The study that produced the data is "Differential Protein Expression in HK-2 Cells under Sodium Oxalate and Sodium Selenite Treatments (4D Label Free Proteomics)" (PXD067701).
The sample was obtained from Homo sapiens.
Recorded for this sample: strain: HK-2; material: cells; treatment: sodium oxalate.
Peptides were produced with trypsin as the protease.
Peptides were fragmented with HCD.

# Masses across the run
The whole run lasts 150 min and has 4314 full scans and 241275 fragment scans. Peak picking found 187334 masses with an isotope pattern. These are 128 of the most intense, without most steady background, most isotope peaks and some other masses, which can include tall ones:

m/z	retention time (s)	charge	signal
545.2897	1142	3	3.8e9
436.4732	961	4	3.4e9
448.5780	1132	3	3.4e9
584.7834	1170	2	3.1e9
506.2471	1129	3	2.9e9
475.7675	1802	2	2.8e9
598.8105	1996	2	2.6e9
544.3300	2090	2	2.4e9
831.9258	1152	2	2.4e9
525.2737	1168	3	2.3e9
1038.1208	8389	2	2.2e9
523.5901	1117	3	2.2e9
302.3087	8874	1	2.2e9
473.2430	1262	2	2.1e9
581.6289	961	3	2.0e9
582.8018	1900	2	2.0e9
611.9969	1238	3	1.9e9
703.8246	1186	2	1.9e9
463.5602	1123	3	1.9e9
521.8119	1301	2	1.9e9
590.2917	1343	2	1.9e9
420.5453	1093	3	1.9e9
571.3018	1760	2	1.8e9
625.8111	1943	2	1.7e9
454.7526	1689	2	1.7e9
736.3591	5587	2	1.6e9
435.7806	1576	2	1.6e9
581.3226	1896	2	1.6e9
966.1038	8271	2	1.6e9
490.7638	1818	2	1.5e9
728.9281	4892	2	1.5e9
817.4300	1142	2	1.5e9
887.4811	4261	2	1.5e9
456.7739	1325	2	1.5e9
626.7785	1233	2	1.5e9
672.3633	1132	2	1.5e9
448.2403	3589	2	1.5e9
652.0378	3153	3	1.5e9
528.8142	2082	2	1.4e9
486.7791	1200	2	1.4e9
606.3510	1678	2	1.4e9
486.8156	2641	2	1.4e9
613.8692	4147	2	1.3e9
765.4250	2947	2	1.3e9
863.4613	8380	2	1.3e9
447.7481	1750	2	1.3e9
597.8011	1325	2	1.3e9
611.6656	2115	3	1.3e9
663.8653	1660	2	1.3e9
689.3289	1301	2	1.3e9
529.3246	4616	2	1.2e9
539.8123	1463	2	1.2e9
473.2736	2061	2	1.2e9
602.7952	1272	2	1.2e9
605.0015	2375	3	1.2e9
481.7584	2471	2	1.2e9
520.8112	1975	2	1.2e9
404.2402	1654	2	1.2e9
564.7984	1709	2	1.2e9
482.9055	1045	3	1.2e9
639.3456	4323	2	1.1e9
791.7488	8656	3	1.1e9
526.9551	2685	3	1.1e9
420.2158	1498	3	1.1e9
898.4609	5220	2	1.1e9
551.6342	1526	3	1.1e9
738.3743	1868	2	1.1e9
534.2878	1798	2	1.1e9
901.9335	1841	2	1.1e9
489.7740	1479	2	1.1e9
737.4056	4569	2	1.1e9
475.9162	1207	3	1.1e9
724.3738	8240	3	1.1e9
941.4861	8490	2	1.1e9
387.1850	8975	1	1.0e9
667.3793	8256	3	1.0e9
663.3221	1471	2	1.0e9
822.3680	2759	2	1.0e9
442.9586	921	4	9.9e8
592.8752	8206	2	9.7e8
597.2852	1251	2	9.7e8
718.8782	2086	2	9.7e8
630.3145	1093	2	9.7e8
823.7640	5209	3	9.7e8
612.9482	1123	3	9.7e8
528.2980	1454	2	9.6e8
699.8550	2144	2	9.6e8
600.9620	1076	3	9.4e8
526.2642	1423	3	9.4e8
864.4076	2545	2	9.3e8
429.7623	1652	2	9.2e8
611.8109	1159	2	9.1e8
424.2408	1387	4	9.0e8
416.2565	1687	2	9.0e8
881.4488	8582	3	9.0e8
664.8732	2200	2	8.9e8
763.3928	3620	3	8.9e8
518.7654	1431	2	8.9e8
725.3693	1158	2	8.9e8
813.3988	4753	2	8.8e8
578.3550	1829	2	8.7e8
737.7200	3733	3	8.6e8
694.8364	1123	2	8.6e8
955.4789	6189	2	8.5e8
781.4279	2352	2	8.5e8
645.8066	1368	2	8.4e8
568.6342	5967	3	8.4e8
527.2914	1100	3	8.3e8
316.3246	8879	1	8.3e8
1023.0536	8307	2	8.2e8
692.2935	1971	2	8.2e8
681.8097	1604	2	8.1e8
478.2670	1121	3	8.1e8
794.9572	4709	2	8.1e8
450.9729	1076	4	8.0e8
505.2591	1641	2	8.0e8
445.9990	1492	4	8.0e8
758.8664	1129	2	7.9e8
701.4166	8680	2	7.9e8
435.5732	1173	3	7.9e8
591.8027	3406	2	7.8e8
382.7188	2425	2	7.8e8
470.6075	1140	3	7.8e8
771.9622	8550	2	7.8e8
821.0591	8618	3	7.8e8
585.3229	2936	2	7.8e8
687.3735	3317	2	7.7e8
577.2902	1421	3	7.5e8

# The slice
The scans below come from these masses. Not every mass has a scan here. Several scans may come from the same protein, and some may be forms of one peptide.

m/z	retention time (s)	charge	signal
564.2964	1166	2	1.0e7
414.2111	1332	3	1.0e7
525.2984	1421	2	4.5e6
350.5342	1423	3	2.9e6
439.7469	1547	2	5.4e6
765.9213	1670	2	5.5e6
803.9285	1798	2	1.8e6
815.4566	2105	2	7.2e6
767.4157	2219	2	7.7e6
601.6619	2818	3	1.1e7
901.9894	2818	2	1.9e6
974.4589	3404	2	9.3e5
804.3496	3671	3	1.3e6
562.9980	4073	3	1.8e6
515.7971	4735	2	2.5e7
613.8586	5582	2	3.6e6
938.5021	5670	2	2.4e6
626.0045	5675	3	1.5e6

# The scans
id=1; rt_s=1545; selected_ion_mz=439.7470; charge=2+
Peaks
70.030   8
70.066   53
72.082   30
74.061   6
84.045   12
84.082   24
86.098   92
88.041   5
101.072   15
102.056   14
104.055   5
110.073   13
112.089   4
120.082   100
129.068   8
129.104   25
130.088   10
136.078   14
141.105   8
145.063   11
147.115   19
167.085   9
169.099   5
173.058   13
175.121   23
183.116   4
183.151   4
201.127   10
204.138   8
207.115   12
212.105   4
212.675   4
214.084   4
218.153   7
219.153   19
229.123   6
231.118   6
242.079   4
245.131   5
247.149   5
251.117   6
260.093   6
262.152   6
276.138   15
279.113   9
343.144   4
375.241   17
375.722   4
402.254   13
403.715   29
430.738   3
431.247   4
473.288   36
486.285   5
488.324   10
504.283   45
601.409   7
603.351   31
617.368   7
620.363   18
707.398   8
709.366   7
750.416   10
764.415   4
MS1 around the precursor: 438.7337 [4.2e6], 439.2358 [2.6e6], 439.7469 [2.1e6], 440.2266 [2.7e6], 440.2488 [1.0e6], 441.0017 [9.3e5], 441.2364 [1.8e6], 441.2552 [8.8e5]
Identified fragments: y1+ +R = 175.121 | y2+ +S = 262.152 | y3+ +I = 375.241 | y4+ +E = 504.283 | y5+ +V = 603.351 | y6+ +F = 750.416 | y6++ = 375.722 | b2+ +GA = 129.068 | b3+ +F = 276.138 | y2-NH3+ = 245.131 | a2+ = 101.072 | parent-H2O++ = 430.738 | internal-IS-H2O = 183.116 | internal-IS = 201.127 | internal-FV-CO = 219.153 | internal-VE = 229.123 | internal-FV = 247.149 | imm. V = 72.082 | imm. E-H2O = 84.045 | imm. L/I = 86.098 | imm. E = 102.056 | imm. R-NH3 = 112.089 | imm. F = 120.082
Plausible peptides:
#1 GAFVEISR	high, 99%
Source protein: Far upstream element-binding protein 2 (KHSRP, Q92945)

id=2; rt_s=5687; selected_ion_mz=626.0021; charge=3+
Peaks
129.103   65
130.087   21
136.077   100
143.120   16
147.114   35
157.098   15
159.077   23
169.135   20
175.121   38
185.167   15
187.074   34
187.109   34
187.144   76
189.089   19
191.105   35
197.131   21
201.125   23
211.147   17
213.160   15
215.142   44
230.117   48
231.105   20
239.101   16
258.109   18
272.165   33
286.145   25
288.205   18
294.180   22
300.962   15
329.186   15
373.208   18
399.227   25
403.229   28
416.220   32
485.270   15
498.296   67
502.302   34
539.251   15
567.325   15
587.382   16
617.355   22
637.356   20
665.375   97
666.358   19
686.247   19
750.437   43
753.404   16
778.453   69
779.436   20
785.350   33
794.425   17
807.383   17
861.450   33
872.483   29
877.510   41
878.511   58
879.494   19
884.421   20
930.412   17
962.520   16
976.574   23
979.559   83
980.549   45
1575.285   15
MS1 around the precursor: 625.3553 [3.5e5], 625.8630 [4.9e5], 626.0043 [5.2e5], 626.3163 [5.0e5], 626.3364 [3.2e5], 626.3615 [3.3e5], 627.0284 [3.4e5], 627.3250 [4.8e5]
Identified fragments: y1+ +R = 175.121 | y3+ +VE = 403.229 | y4+ +V = 502.302 | y5+ +Y = 665.375 | y6+ +I = 778.453 | y7+ +V = 877.510 | y8+ +V = 976.574 | b2+ +TL = 215.142 | y4-NH3+ = 485.270 | b2-H2O+ = 197.131 | b3-H2O+ = 294.180 | a2+ = 187.144 | imm. Y = 136.077
Plausible peptides:
#1 TLPDDQTEVVIYVVER	fairly high, 90%
Source protein: Nucleoporin p54 (NUP54, Q7Z3B4)

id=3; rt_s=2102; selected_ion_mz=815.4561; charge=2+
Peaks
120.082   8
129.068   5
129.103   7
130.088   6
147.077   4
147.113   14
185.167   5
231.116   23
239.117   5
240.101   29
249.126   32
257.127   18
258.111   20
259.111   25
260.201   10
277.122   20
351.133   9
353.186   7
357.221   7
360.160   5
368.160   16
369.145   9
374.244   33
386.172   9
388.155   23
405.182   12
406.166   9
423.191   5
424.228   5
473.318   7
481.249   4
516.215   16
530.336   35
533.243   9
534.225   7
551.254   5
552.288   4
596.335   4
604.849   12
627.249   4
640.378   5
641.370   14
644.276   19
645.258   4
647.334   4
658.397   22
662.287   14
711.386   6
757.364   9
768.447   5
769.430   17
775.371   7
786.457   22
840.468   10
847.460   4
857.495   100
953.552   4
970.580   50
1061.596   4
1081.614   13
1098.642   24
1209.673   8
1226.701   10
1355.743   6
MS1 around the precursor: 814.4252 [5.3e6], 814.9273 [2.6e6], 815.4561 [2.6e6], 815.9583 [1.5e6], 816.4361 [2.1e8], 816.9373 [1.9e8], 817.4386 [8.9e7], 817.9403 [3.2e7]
Identified fragments: y1+ +K = 147.113 | y6+ = 647.334 | y8+ +TV = 847.460 | y8++ = 424.228 | y10+ +TL = 1061.596 | y1-H2O+ = 129.103 | y1-NH3+ = 130.088 | b6-NH3+ = 552.288 | a2+ = 185.167
Plausible peptides:
#1 VLGGNQTLTVNVEGTK	fairly high, 90%
Source protein: Nucleoporin p54 (NUP54, Q7Z3B4)

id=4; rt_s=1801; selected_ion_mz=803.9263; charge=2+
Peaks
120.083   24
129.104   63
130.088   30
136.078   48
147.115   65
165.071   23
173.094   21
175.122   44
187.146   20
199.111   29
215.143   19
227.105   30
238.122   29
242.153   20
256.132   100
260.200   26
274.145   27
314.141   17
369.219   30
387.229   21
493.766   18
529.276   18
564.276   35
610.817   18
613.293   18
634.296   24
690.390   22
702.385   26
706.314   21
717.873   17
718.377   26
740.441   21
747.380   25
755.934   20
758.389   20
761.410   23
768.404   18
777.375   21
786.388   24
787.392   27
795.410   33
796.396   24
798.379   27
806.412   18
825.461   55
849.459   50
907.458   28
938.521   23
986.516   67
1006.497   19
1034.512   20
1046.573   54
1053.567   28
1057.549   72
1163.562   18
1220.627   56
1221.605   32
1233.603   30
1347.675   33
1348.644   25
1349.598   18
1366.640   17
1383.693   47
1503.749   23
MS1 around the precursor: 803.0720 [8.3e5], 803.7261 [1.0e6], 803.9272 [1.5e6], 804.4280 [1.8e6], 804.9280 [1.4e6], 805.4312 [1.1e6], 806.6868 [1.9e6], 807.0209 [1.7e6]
Identified fragments: y1+ +K = 147.115 | y2+ +I = 260.200 | y6+ = 702.385 | y7+ +F = 849.459 | y8+ +H = 986.516 | y8++ = 493.766 | y9+ +A = 1057.549 | y9++ = 529.276 | y10+ +Y = 1220.627 | y10++ = 610.817 | y12++ +TL = 717.873 | y13++ +T = 768.404 | b2+ +AT = 173.094 | b3+ +T = 274.145 | b4+ +L = 387.229 | b7+ +YAH = 758.389 | b9+ +FE = 1034.512 | b11+ +QA = 1233.603 | y1-H2O+ = 129.104 | y1-NH3+ = 130.088 | b3-H2O+ = 256.132 | b4-H2O+ = 369.219 | parent-NH3++ = 795.410 | internal-TL-CO = 187.146 | internal-TL = 215.143 | imm. F = 120.083 | imm. Y = 136.078 | y12++ 13C = 718.377
Plausible peptides:
#1 ATTLYAHFEQANIK	high, 99%
Source protein: Nucleoporin p54 (NUP54, Q7Z3B4)

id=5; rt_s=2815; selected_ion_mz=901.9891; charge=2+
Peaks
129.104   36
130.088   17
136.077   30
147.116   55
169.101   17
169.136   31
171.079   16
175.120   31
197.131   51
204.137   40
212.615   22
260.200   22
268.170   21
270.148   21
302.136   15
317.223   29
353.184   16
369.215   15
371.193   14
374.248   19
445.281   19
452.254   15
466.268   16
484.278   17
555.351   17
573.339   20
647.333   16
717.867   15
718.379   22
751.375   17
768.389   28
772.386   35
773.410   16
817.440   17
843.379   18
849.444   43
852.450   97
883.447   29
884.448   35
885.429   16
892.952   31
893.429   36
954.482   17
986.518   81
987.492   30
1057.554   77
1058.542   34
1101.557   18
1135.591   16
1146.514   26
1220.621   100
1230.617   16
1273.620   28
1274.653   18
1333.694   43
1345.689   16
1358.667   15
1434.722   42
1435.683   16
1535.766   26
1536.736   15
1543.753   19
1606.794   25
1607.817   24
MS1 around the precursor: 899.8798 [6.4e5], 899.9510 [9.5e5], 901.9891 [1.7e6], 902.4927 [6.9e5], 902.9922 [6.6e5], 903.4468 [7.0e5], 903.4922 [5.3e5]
Relative to scan 4, this peptide measures about 196.13 Da heavier. Shared peaks include scan 4's y1+, y2+, y7+, y8+, y9+, y10+, y12++ and y13++. Shifted by that mass: scan 4's b2+ to 369.215 (b4+ here), b9+ to 1230.617 (b11+ here).
Identified fragments: y1+ +K = 147.116 | y2+ +I = 260.200 | y4+ +AN = 445.281 | y5+ +Q = 573.339 | y7+ +FE = 849.444 | y8+ +H = 986.518 | y9+ +A = 1057.554 | y10+ +Y = 1220.621 | y11+ +L = 1333.694 | y12+ +T = 1434.722 | y12++ = 717.867 | y13+ +T = 1535.766 | y13++ = 768.389 | y14+ +A = 1606.794 | y15++ +P = 852.450 | b2+ +VP = 197.131 | b3+ +A = 268.170 | b4+ +T = 369.215 | b8+ = 817.440 | b10+ +HF = 1101.557 | b11+ +E = 1230.617 | b12+ +Q = 1358.667 | b14+ +AN = 1543.753 | b14++ = 772.386 | y1-H2O+ = 129.104 | y1-NH3+ = 130.088 | b5-H2O+ = 452.254 | a2+ = 169.136 | internal-PAT = 270.148 | internal-PATT = 371.193 | internal-PATTL = 484.278 | imm. Y = 136.077
Plausible peptides:
#1 VPATTLYAHFEQANIK	high, 99%
Source protein: Nucleoporin p54 (NUP54, Q7Z3B4)

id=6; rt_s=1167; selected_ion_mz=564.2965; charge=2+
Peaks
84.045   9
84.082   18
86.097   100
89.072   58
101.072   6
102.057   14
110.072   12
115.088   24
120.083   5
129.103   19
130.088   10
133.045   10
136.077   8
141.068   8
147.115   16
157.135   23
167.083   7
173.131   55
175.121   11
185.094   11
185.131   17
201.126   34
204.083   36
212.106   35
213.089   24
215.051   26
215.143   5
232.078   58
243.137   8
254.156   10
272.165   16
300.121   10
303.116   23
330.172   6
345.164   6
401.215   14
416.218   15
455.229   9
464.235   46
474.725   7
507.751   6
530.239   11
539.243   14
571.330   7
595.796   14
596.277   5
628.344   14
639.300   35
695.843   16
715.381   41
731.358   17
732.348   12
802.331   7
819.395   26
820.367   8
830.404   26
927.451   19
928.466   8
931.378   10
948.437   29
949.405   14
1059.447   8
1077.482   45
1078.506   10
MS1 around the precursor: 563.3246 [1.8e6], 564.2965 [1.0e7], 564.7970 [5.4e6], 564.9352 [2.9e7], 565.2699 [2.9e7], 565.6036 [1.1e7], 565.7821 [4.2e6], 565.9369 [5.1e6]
Identified fragments: y1+ +R = 175.121 | y3+ +PE = 401.215 | y5+ +GL = 571.330 | y6+ +G = 628.344 | y7+ +S = 715.381 | y8+ +D = 830.404 | y9+ +P = 927.451 | y9++ = 464.235 | y10++ +S = 507.751 | b2+ +IS = 201.126 | y9-H2O++ = 455.229 | b6-H2O+ = 539.243 | b7-H2O+ = 596.277 | a2+ = 173.131 | internal-SPD = 300.121 | imm. E-H2O = 84.045 | imm. L/I = 86.097 | imm. E = 102.057
Plausible peptides:
#1 ISPDSGGLPER	high, 99%
Source protein: Far upstream element-binding protein 2 (KHSRP, Q92945)

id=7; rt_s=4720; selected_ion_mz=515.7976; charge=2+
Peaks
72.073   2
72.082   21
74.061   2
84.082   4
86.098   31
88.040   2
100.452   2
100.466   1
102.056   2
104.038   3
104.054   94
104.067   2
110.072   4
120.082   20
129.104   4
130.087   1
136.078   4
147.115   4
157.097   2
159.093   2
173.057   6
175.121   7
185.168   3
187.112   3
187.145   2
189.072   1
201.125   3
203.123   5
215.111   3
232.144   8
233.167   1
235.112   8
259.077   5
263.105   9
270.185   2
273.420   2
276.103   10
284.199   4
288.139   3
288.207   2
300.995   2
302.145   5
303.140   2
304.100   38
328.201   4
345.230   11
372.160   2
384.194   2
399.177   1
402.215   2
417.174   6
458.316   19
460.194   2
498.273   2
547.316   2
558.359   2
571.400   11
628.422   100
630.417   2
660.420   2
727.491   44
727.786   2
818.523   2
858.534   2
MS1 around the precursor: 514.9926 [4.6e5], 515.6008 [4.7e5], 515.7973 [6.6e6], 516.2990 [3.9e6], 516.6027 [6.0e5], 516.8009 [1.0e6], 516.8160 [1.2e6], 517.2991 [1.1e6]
Identified fragments: y1+ +R = 175.121 | y2+ +G = 232.144 | y3+ +I = 345.230 | y4+ +I = 458.316 | y5+ +L = 571.400 | y6+ +G = 628.422 | y7+ +V = 727.491 | y8+ +M = 858.534 | b2+ +DG = 173.057 | b3+ +M = 304.100 | b5+ +VG = 460.194 | y3-NH3+ = 328.201 | a1+ = 88.040 | a3+ = 276.103 | internal-VG-CO = 129.104 | internal-VG = 157.097 | internal-GM = 189.072 | internal-VGL = 270.185 | internal-GLI = 284.199 | internal-GMV = 288.139 | imm. V = 72.082 | imm. L/I = 86.098 | imm. M = 104.054
Plausible peptides:
#1 DGMVGLIIGR	high, 99%
Source protein: Far upstream element-binding protein 2 (KHSRP, Q92945)

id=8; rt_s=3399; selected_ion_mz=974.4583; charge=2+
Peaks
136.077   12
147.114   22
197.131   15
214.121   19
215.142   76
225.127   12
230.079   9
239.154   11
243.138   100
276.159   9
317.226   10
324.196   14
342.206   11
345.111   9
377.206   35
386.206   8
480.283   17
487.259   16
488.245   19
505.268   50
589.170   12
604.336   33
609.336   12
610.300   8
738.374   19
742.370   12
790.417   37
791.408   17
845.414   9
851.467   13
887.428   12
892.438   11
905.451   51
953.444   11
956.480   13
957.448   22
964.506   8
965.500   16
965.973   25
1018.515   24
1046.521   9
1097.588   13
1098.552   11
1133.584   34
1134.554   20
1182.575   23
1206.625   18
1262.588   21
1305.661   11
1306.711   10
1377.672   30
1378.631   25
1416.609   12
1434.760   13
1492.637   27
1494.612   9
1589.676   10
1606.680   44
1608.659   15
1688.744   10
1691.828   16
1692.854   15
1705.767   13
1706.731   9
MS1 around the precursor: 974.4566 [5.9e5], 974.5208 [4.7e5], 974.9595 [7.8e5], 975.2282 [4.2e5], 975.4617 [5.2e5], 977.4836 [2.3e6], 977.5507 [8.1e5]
Identified fragments: y1+ +K = 147.114 | y2+ +E = 276.159 | y3+ +T = 377.206 | y4+ +Q = 505.268 | y5+ +V = 604.336 | y6+ +W = 790.417 | y7+ +D = 905.451 | y8+ +I = 1018.515 | y10+ +ED = 1262.588 | y12+ +DD = 1492.637 | y13+ +N = 1606.680 | y14+ +V = 1705.767 | b2+ +EL = 243.138 | b3+ +V = 342.206 | y4-H2O+ = 487.259 | y4-NH3+ = 488.245 | y7-H2O+ = 887.428 | y13-NH3+ = 1589.676 | y14-NH3+ = 1688.744 | b2-H2O+ = 225.127 | b3-H2O+ = 324.196 | a2+ = 215.142 | internal-VN = 214.121 | internal-ND = 230.079
Plausible peptides:
#1 ELVNDDEDIDWVQTEK	high, 99%
Source protein: Protein kinase C iota type (PRKCI, P41743)

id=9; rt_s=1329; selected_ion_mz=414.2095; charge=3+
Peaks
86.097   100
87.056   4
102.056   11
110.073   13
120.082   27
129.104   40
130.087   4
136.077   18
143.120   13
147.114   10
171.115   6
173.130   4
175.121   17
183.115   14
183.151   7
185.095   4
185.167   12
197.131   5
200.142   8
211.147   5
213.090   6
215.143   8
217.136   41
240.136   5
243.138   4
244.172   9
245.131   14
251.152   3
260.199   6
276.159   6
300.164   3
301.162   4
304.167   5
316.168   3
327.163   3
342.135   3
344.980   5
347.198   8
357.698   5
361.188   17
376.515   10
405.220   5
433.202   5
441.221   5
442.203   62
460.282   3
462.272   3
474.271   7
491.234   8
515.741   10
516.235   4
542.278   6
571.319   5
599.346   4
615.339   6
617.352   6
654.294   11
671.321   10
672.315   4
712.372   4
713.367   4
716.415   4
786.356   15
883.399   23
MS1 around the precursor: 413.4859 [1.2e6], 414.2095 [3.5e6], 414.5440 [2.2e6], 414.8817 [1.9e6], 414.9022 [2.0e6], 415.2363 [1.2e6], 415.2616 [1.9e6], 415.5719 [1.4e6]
Identified fragments: y1+ +R = 175.121 | y2+ +E = 304.167 | y3+ +H = 441.221 | y4+ +T = 542.278 | y5+ +E = 671.321 | y6+ +D = 786.356 | y7+ +P = 883.399 | y7++ = 442.203 | y8++ +F = 515.741 | y9+++ +P = 376.515 | b2+ +LP = 211.147 | y5-NH3+ = 654.294 | y5-H2O++ = 327.163 | y7-H2O++ = 433.202 | a2+ = 183.151 | internal-PD-CO = 185.095 | internal-PD = 213.090 | internal-PF-CO = 217.136 | internal-PF = 245.131 | internal-PDE = 342.135 | imm. L/I = 86.097 | imm. E = 102.056 | imm. H = 110.073 | imm. F = 120.082
Plausible peptides:
#1 LPFPDETHER	high, 99%
Source protein: GPI-anchor transamidase component GPAA1 (GPAA1, O43292)

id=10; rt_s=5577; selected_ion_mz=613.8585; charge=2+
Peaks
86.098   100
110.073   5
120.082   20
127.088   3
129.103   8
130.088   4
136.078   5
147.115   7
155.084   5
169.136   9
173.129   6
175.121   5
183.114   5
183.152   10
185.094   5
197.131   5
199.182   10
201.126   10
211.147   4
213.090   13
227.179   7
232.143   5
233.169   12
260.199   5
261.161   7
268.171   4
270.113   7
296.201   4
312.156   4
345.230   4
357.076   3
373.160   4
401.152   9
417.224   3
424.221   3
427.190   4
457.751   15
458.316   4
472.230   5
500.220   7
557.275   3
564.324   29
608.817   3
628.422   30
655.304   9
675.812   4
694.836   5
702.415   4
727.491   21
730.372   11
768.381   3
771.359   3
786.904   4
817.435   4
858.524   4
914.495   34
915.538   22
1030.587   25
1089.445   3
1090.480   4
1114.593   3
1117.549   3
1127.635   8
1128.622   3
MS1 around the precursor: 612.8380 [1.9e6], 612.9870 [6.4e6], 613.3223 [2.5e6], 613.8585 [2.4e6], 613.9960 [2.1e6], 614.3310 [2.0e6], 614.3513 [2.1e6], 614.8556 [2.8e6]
Compared with scan 7, this peptide measures about 196.12 Da heavier. The peaks in common include scan 7's y1+, y2+, y3+, y4+, y6+, y7+ and y8+. Moved by the same mass: scan 7's b3+ to 500.220 (b5+ here).
Identified fragments: y1+ +R = 175.121 | y2+ +G = 232.143 | y3+ +I = 345.230 | y4+ +I = 458.316 | y6+ +GL = 628.422 | y7+ +V = 727.491 | y8+ +M = 858.524 | y10+ +DG = 1030.587 | y11+ +P = 1127.635 | y11++ = 564.324 | b2+ +VP = 197.131 | b3+ +D = 312.156 | b5+ +GM = 500.220 | a2+ = 169.136 | a5+ = 472.230 | internal-PD-CO = 185.094 | internal-LI-CO = 199.182 | internal-PD = 213.090 | internal-LI = 227.179 | internal-PDG = 270.113 | internal-PDGM = 401.152 | imm. L/I = 86.098
Plausible peptides:
#1 VPDGMVGLIIGR	high, 99%
Source protein: Far upstream element-binding protein 2 (KHSRP, Q92945)

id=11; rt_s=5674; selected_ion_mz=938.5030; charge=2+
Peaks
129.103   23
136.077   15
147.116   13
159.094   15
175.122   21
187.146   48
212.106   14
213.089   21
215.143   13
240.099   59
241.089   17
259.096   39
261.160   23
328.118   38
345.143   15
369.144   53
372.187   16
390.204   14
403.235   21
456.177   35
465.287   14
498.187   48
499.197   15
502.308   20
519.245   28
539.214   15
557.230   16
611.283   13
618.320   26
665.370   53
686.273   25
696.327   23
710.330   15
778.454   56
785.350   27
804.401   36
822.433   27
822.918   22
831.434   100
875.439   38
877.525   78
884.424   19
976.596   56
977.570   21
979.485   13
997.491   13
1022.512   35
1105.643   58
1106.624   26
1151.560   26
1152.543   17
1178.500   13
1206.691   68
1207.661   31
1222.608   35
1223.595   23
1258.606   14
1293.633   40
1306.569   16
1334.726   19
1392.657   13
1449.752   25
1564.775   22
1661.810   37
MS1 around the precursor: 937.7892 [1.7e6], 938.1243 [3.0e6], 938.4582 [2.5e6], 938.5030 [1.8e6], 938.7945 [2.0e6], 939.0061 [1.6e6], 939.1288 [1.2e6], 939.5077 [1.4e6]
The same neutral mass as scan 2, in a different charge state and at about the same time. The peaks in common include that scan's b2+, y1+, y3+, y4+, y5+, y6+, y7+ and y8+.
Identified fragments: y1+ +R = 175.122 | y3+ +VE = 403.235 | y4+ +V = 502.308 | y5+ +Y = 665.370 | y6+ +I = 778.454 | y7+ +V = 877.525 | y8+ +V = 976.596 | y9+ +E = 1105.643 | y10+ +T = 1206.691 | y14++ = 831.434 | b2+ +TL = 215.143 | y14-H2O++ = 822.433 | y14-NH3++ = 822.918 | a2+ = 187.146 | internal-PD = 213.089 | internal-PDD = 328.118 | internal-DQT = 345.143 | internal-PDDQ = 456.177 | internal-PDDQT = 557.230 | internal-PDDQTE = 686.273 | imm. Y = 136.077
Plausible peptides:
#1 TLPDDQTEVVIYVVER	high, 99%
Source protein: Nucleoporin p54 (NUP54, Q7Z3B4)

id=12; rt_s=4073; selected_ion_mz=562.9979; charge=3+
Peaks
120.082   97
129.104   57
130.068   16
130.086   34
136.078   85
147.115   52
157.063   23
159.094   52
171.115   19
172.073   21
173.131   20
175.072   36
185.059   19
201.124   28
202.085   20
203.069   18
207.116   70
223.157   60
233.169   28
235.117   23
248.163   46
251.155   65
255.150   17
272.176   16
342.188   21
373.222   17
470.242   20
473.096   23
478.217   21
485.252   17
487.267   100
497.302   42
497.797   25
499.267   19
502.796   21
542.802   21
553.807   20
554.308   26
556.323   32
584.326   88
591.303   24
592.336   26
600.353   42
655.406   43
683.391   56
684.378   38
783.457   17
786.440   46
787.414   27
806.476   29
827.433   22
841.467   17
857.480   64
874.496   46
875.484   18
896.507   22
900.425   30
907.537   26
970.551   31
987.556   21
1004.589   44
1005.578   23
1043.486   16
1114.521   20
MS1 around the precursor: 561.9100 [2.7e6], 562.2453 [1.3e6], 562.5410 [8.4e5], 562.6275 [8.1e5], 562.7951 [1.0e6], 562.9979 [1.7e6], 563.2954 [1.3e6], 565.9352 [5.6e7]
Identified fragments: y1+ +K = 147.115 | y5+ = 592.336 | y7+ +TL = 806.476 | y8+ +T = 907.537 | y9+ +P = 1004.589 | y9++ = 502.796 | b5+ = 485.252 | b6+ +V = 584.326 | b7+ +V = 683.391 | y1-H2O+ = 129.104 | y1-NH3+ = 130.086 | y9-NH3+ = 987.556 | a6+ = 556.323 | imm. F = 120.082
Plausible peptides:
#1 SRPGSVVPTTLFQGIK	fairly high, 90%
Source protein: Ubiquitin carboxyl-terminal hydrolase 33 (USP33, Q8TEY7)

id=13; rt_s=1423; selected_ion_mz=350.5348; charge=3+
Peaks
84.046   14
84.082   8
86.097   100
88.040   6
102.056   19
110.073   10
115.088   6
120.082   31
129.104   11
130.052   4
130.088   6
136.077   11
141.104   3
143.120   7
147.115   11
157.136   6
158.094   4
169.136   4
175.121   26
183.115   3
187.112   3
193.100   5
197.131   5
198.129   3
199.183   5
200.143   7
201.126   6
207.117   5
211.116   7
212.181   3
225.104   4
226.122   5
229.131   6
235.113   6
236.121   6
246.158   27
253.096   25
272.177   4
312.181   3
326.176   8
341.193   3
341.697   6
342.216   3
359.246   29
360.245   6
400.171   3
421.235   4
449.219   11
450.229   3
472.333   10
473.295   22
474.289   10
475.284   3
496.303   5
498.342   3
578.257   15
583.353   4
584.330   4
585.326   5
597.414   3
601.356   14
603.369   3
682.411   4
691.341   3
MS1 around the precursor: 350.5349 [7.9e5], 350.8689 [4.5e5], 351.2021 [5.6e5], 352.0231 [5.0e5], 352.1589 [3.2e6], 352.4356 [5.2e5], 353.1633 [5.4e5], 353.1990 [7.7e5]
Identified fragments: y1+ +R = 175.121 | y2+ +A = 246.158 | y3+ +L = 359.246 | y4+ +L = 472.333 | y5+ +E = 601.356 | b2+ +DH = 253.096 | b4+ +PV = 449.219 | b5+ +E = 578.257 | b6+ +L = 691.341 | y1-NH3+ = 158.094 | y2-NH3+ = 229.131 | y3-NH3+ = 342.216 | y5-H2O+ = 583.353 | y5-NH3+ = 584.330 | y6-H2O+ = 682.411 | a1+ = 88.040 | a2+ = 225.104 | internal-PV-CO = 169.136 | internal-PV = 197.131 | internal-PVE = 326.176 | imm. E-H2O = 84.046 | imm. L/I = 86.097 | imm. E = 102.056 | imm. H = 110.073
Plausible peptides:
#1 DHPVELLAR	high, 99%
Source protein: SPARC (SPARC, P09486)

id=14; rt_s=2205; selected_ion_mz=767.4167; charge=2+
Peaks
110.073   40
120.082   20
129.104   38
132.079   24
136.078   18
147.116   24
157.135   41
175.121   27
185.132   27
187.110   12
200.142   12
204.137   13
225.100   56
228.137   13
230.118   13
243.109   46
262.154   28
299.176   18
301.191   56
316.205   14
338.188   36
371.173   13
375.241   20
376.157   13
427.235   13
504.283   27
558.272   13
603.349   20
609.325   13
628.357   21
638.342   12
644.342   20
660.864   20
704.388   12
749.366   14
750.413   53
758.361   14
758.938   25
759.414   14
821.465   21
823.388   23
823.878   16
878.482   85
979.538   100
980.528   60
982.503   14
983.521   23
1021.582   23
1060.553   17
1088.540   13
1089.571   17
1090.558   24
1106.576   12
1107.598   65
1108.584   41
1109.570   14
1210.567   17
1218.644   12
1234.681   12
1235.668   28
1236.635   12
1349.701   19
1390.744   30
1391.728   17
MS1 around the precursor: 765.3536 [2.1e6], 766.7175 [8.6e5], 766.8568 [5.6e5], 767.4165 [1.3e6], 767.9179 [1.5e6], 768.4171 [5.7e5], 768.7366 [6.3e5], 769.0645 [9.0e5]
Compared with scan 1, the neutral mass is about 655.34 Da heavier. Shared peaks include that scan's y1+, y2+, y3+, y4+, y5+ and y6+.
Identified fragments: y1+ +R = 175.121 | y2+ +S = 262.154 | y3+ +I = 375.241 | y4+ +E = 504.283 | y5+ +V = 603.349 | y6+ +F = 750.413 | y7+ +A = 821.465 | y8+ +G = 878.482 | y9+ +T = 979.538 | y10+ +Q = 1107.598 | y11+ +Q = 1235.668 | y12+ +N = 1349.701 | b2+ +AI = 185.132 | b3+ +N = 299.176 | b4+ +Q = 427.235 | y10-H2O+ = 1089.571 | y10-NH3+ = 1090.558 | y11-NH3+ = 1218.644 | y11-H2O++ = 609.325 | b6-H2O+ = 638.342 | a2+ = 157.135 | internal-TGA = 230.118 | internal-NQQ = 371.173 | imm. F = 120.082
Plausible peptides:
#1 AINQQTGAFVEISR	high, 99%
Source protein: Far upstream element-binding protein 2 (KHSRP, Q92945)

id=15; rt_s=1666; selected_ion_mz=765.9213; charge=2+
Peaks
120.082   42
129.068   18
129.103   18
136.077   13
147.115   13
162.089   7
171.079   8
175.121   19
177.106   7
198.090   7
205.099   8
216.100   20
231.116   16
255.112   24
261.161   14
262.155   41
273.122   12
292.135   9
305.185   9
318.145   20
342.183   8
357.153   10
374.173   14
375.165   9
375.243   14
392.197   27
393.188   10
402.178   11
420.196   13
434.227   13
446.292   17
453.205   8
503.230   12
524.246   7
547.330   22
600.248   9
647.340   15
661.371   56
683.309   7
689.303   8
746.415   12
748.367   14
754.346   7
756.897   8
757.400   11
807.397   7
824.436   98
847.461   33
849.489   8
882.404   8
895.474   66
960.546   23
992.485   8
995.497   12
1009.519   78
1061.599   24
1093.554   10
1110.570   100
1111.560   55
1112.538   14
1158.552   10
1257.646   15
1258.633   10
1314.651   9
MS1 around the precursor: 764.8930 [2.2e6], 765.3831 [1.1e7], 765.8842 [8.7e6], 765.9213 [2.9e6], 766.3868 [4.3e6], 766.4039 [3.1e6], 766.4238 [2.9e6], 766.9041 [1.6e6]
Compared with scan 3, the neutral mass is about 99.07 Da lighter. Shared peaks include scan 3's y1+, y6+, y8+ and y10+.
Identified fragments: y1+ +K = 147.115 | y3+ +GT = 305.185 | y4+ +E = 434.227 | y6+ +NV = 647.340 | y7+ +V = 746.415 | y8+ +T = 847.461 | y9+ +L = 960.546 | y10+ +T = 1061.599 | b4+ = 342.183 | y1-H2O+ = 129.103 | b5-NH3+ = 453.205 | parent-H2O++ = 756.897 | parent-NH3++ = 757.400
Plausible peptides:
#1 LGGNQTLTVNVEGTK	fairly high, 90%
Source protein: Nucleoporin p54 (NUP54, Q7Z3B4)

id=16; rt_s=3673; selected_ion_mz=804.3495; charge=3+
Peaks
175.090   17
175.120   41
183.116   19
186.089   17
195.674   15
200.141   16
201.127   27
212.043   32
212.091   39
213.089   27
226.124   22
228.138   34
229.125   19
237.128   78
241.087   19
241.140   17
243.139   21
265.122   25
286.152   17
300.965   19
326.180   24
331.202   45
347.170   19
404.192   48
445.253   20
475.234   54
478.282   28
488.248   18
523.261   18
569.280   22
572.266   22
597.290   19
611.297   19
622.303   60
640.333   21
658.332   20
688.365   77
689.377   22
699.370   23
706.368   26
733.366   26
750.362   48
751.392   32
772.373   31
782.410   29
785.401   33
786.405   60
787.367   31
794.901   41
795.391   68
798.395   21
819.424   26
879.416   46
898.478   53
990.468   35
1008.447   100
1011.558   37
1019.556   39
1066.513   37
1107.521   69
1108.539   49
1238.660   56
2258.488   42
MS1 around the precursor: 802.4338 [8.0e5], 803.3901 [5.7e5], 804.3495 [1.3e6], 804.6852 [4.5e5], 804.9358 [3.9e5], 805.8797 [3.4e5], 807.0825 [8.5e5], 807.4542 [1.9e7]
Identified fragments: y1+ +R = 175.120 | y3+ +GD = 347.170 | y4+ +G = 404.192 | y5+ +A = 475.234 | y6+ +F = 622.303 | y7+ +Q = 750.362 | y8+ +E = 879.416 | y9+ +E = 1008.447 | y10+ +V = 1107.521 | b2+ +TY = 265.122 | a2+ = 237.128 | internal-AGG = 186.089
Plausible peptides:
#1 TYMSENAMGSTMVEEQFAGGDR	fairly high, 90%
Source protein: GPI-anchor transamidase component GPAA1 (GPAA1, O43292)

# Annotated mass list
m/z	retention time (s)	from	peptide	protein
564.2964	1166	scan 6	ISPDSGGLPER	KHSRP
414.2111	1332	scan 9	LPFPDETHER	GPAA1
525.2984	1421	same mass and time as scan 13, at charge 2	DHPVELLAR	SPARC
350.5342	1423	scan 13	DHPVELLAR	SPARC
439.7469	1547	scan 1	GAFVEISR	KHSRP
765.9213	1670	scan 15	LGGNQTLTVNVEGTK	NUP54
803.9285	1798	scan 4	ATTLYAHFEQANIK	NUP54
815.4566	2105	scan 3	VLGGNQTLTVNVEGTK	NUP54
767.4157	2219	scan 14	AINQQTGAFVEISR	KHSRP
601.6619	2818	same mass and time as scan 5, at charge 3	VPATTLYAHFEQANIK	NUP54
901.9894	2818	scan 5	VPATTLYAHFEQANIK	NUP54
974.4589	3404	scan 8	ELVNDDEDIDWVQTEK	PRKCI
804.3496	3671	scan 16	TYMSENAMGSTMVEEQFAGGDR	GPAA1
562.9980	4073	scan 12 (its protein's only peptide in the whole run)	SRPGSVVPTTLFQGIK	USP33 (rests on one peptide)
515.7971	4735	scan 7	DGMVGLIIGR	KHSRP
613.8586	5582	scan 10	VPDGMVGLIIGR	KHSRP
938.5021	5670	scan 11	TLPDDQTEVVIYVVER	NUP54
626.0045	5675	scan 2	TLPDDQTEVVIYVVER	NUP54

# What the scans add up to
- Scans 1, 6, 7, 10 and 14: 5 peptides of Far upstream element-binding protein 2 (KHSRP, Q92945). These scans cover residues 151-162, 180-190 and 449-462 of its 711 residues.
- Scans 2, 3, 4, 5, 11 and 15: 5 peptides of Nucleoporin p54 (NUP54, Q7Z3B4). These scans cover residues 216-247 and 256-271 of its 507 residues.
- Scans 9 and 16: 2 peptides of GPI-anchor transamidase component GPAA1 (GPAA1, O43292). These scans cover residues 48-69 and 112-121 of its 621 residues.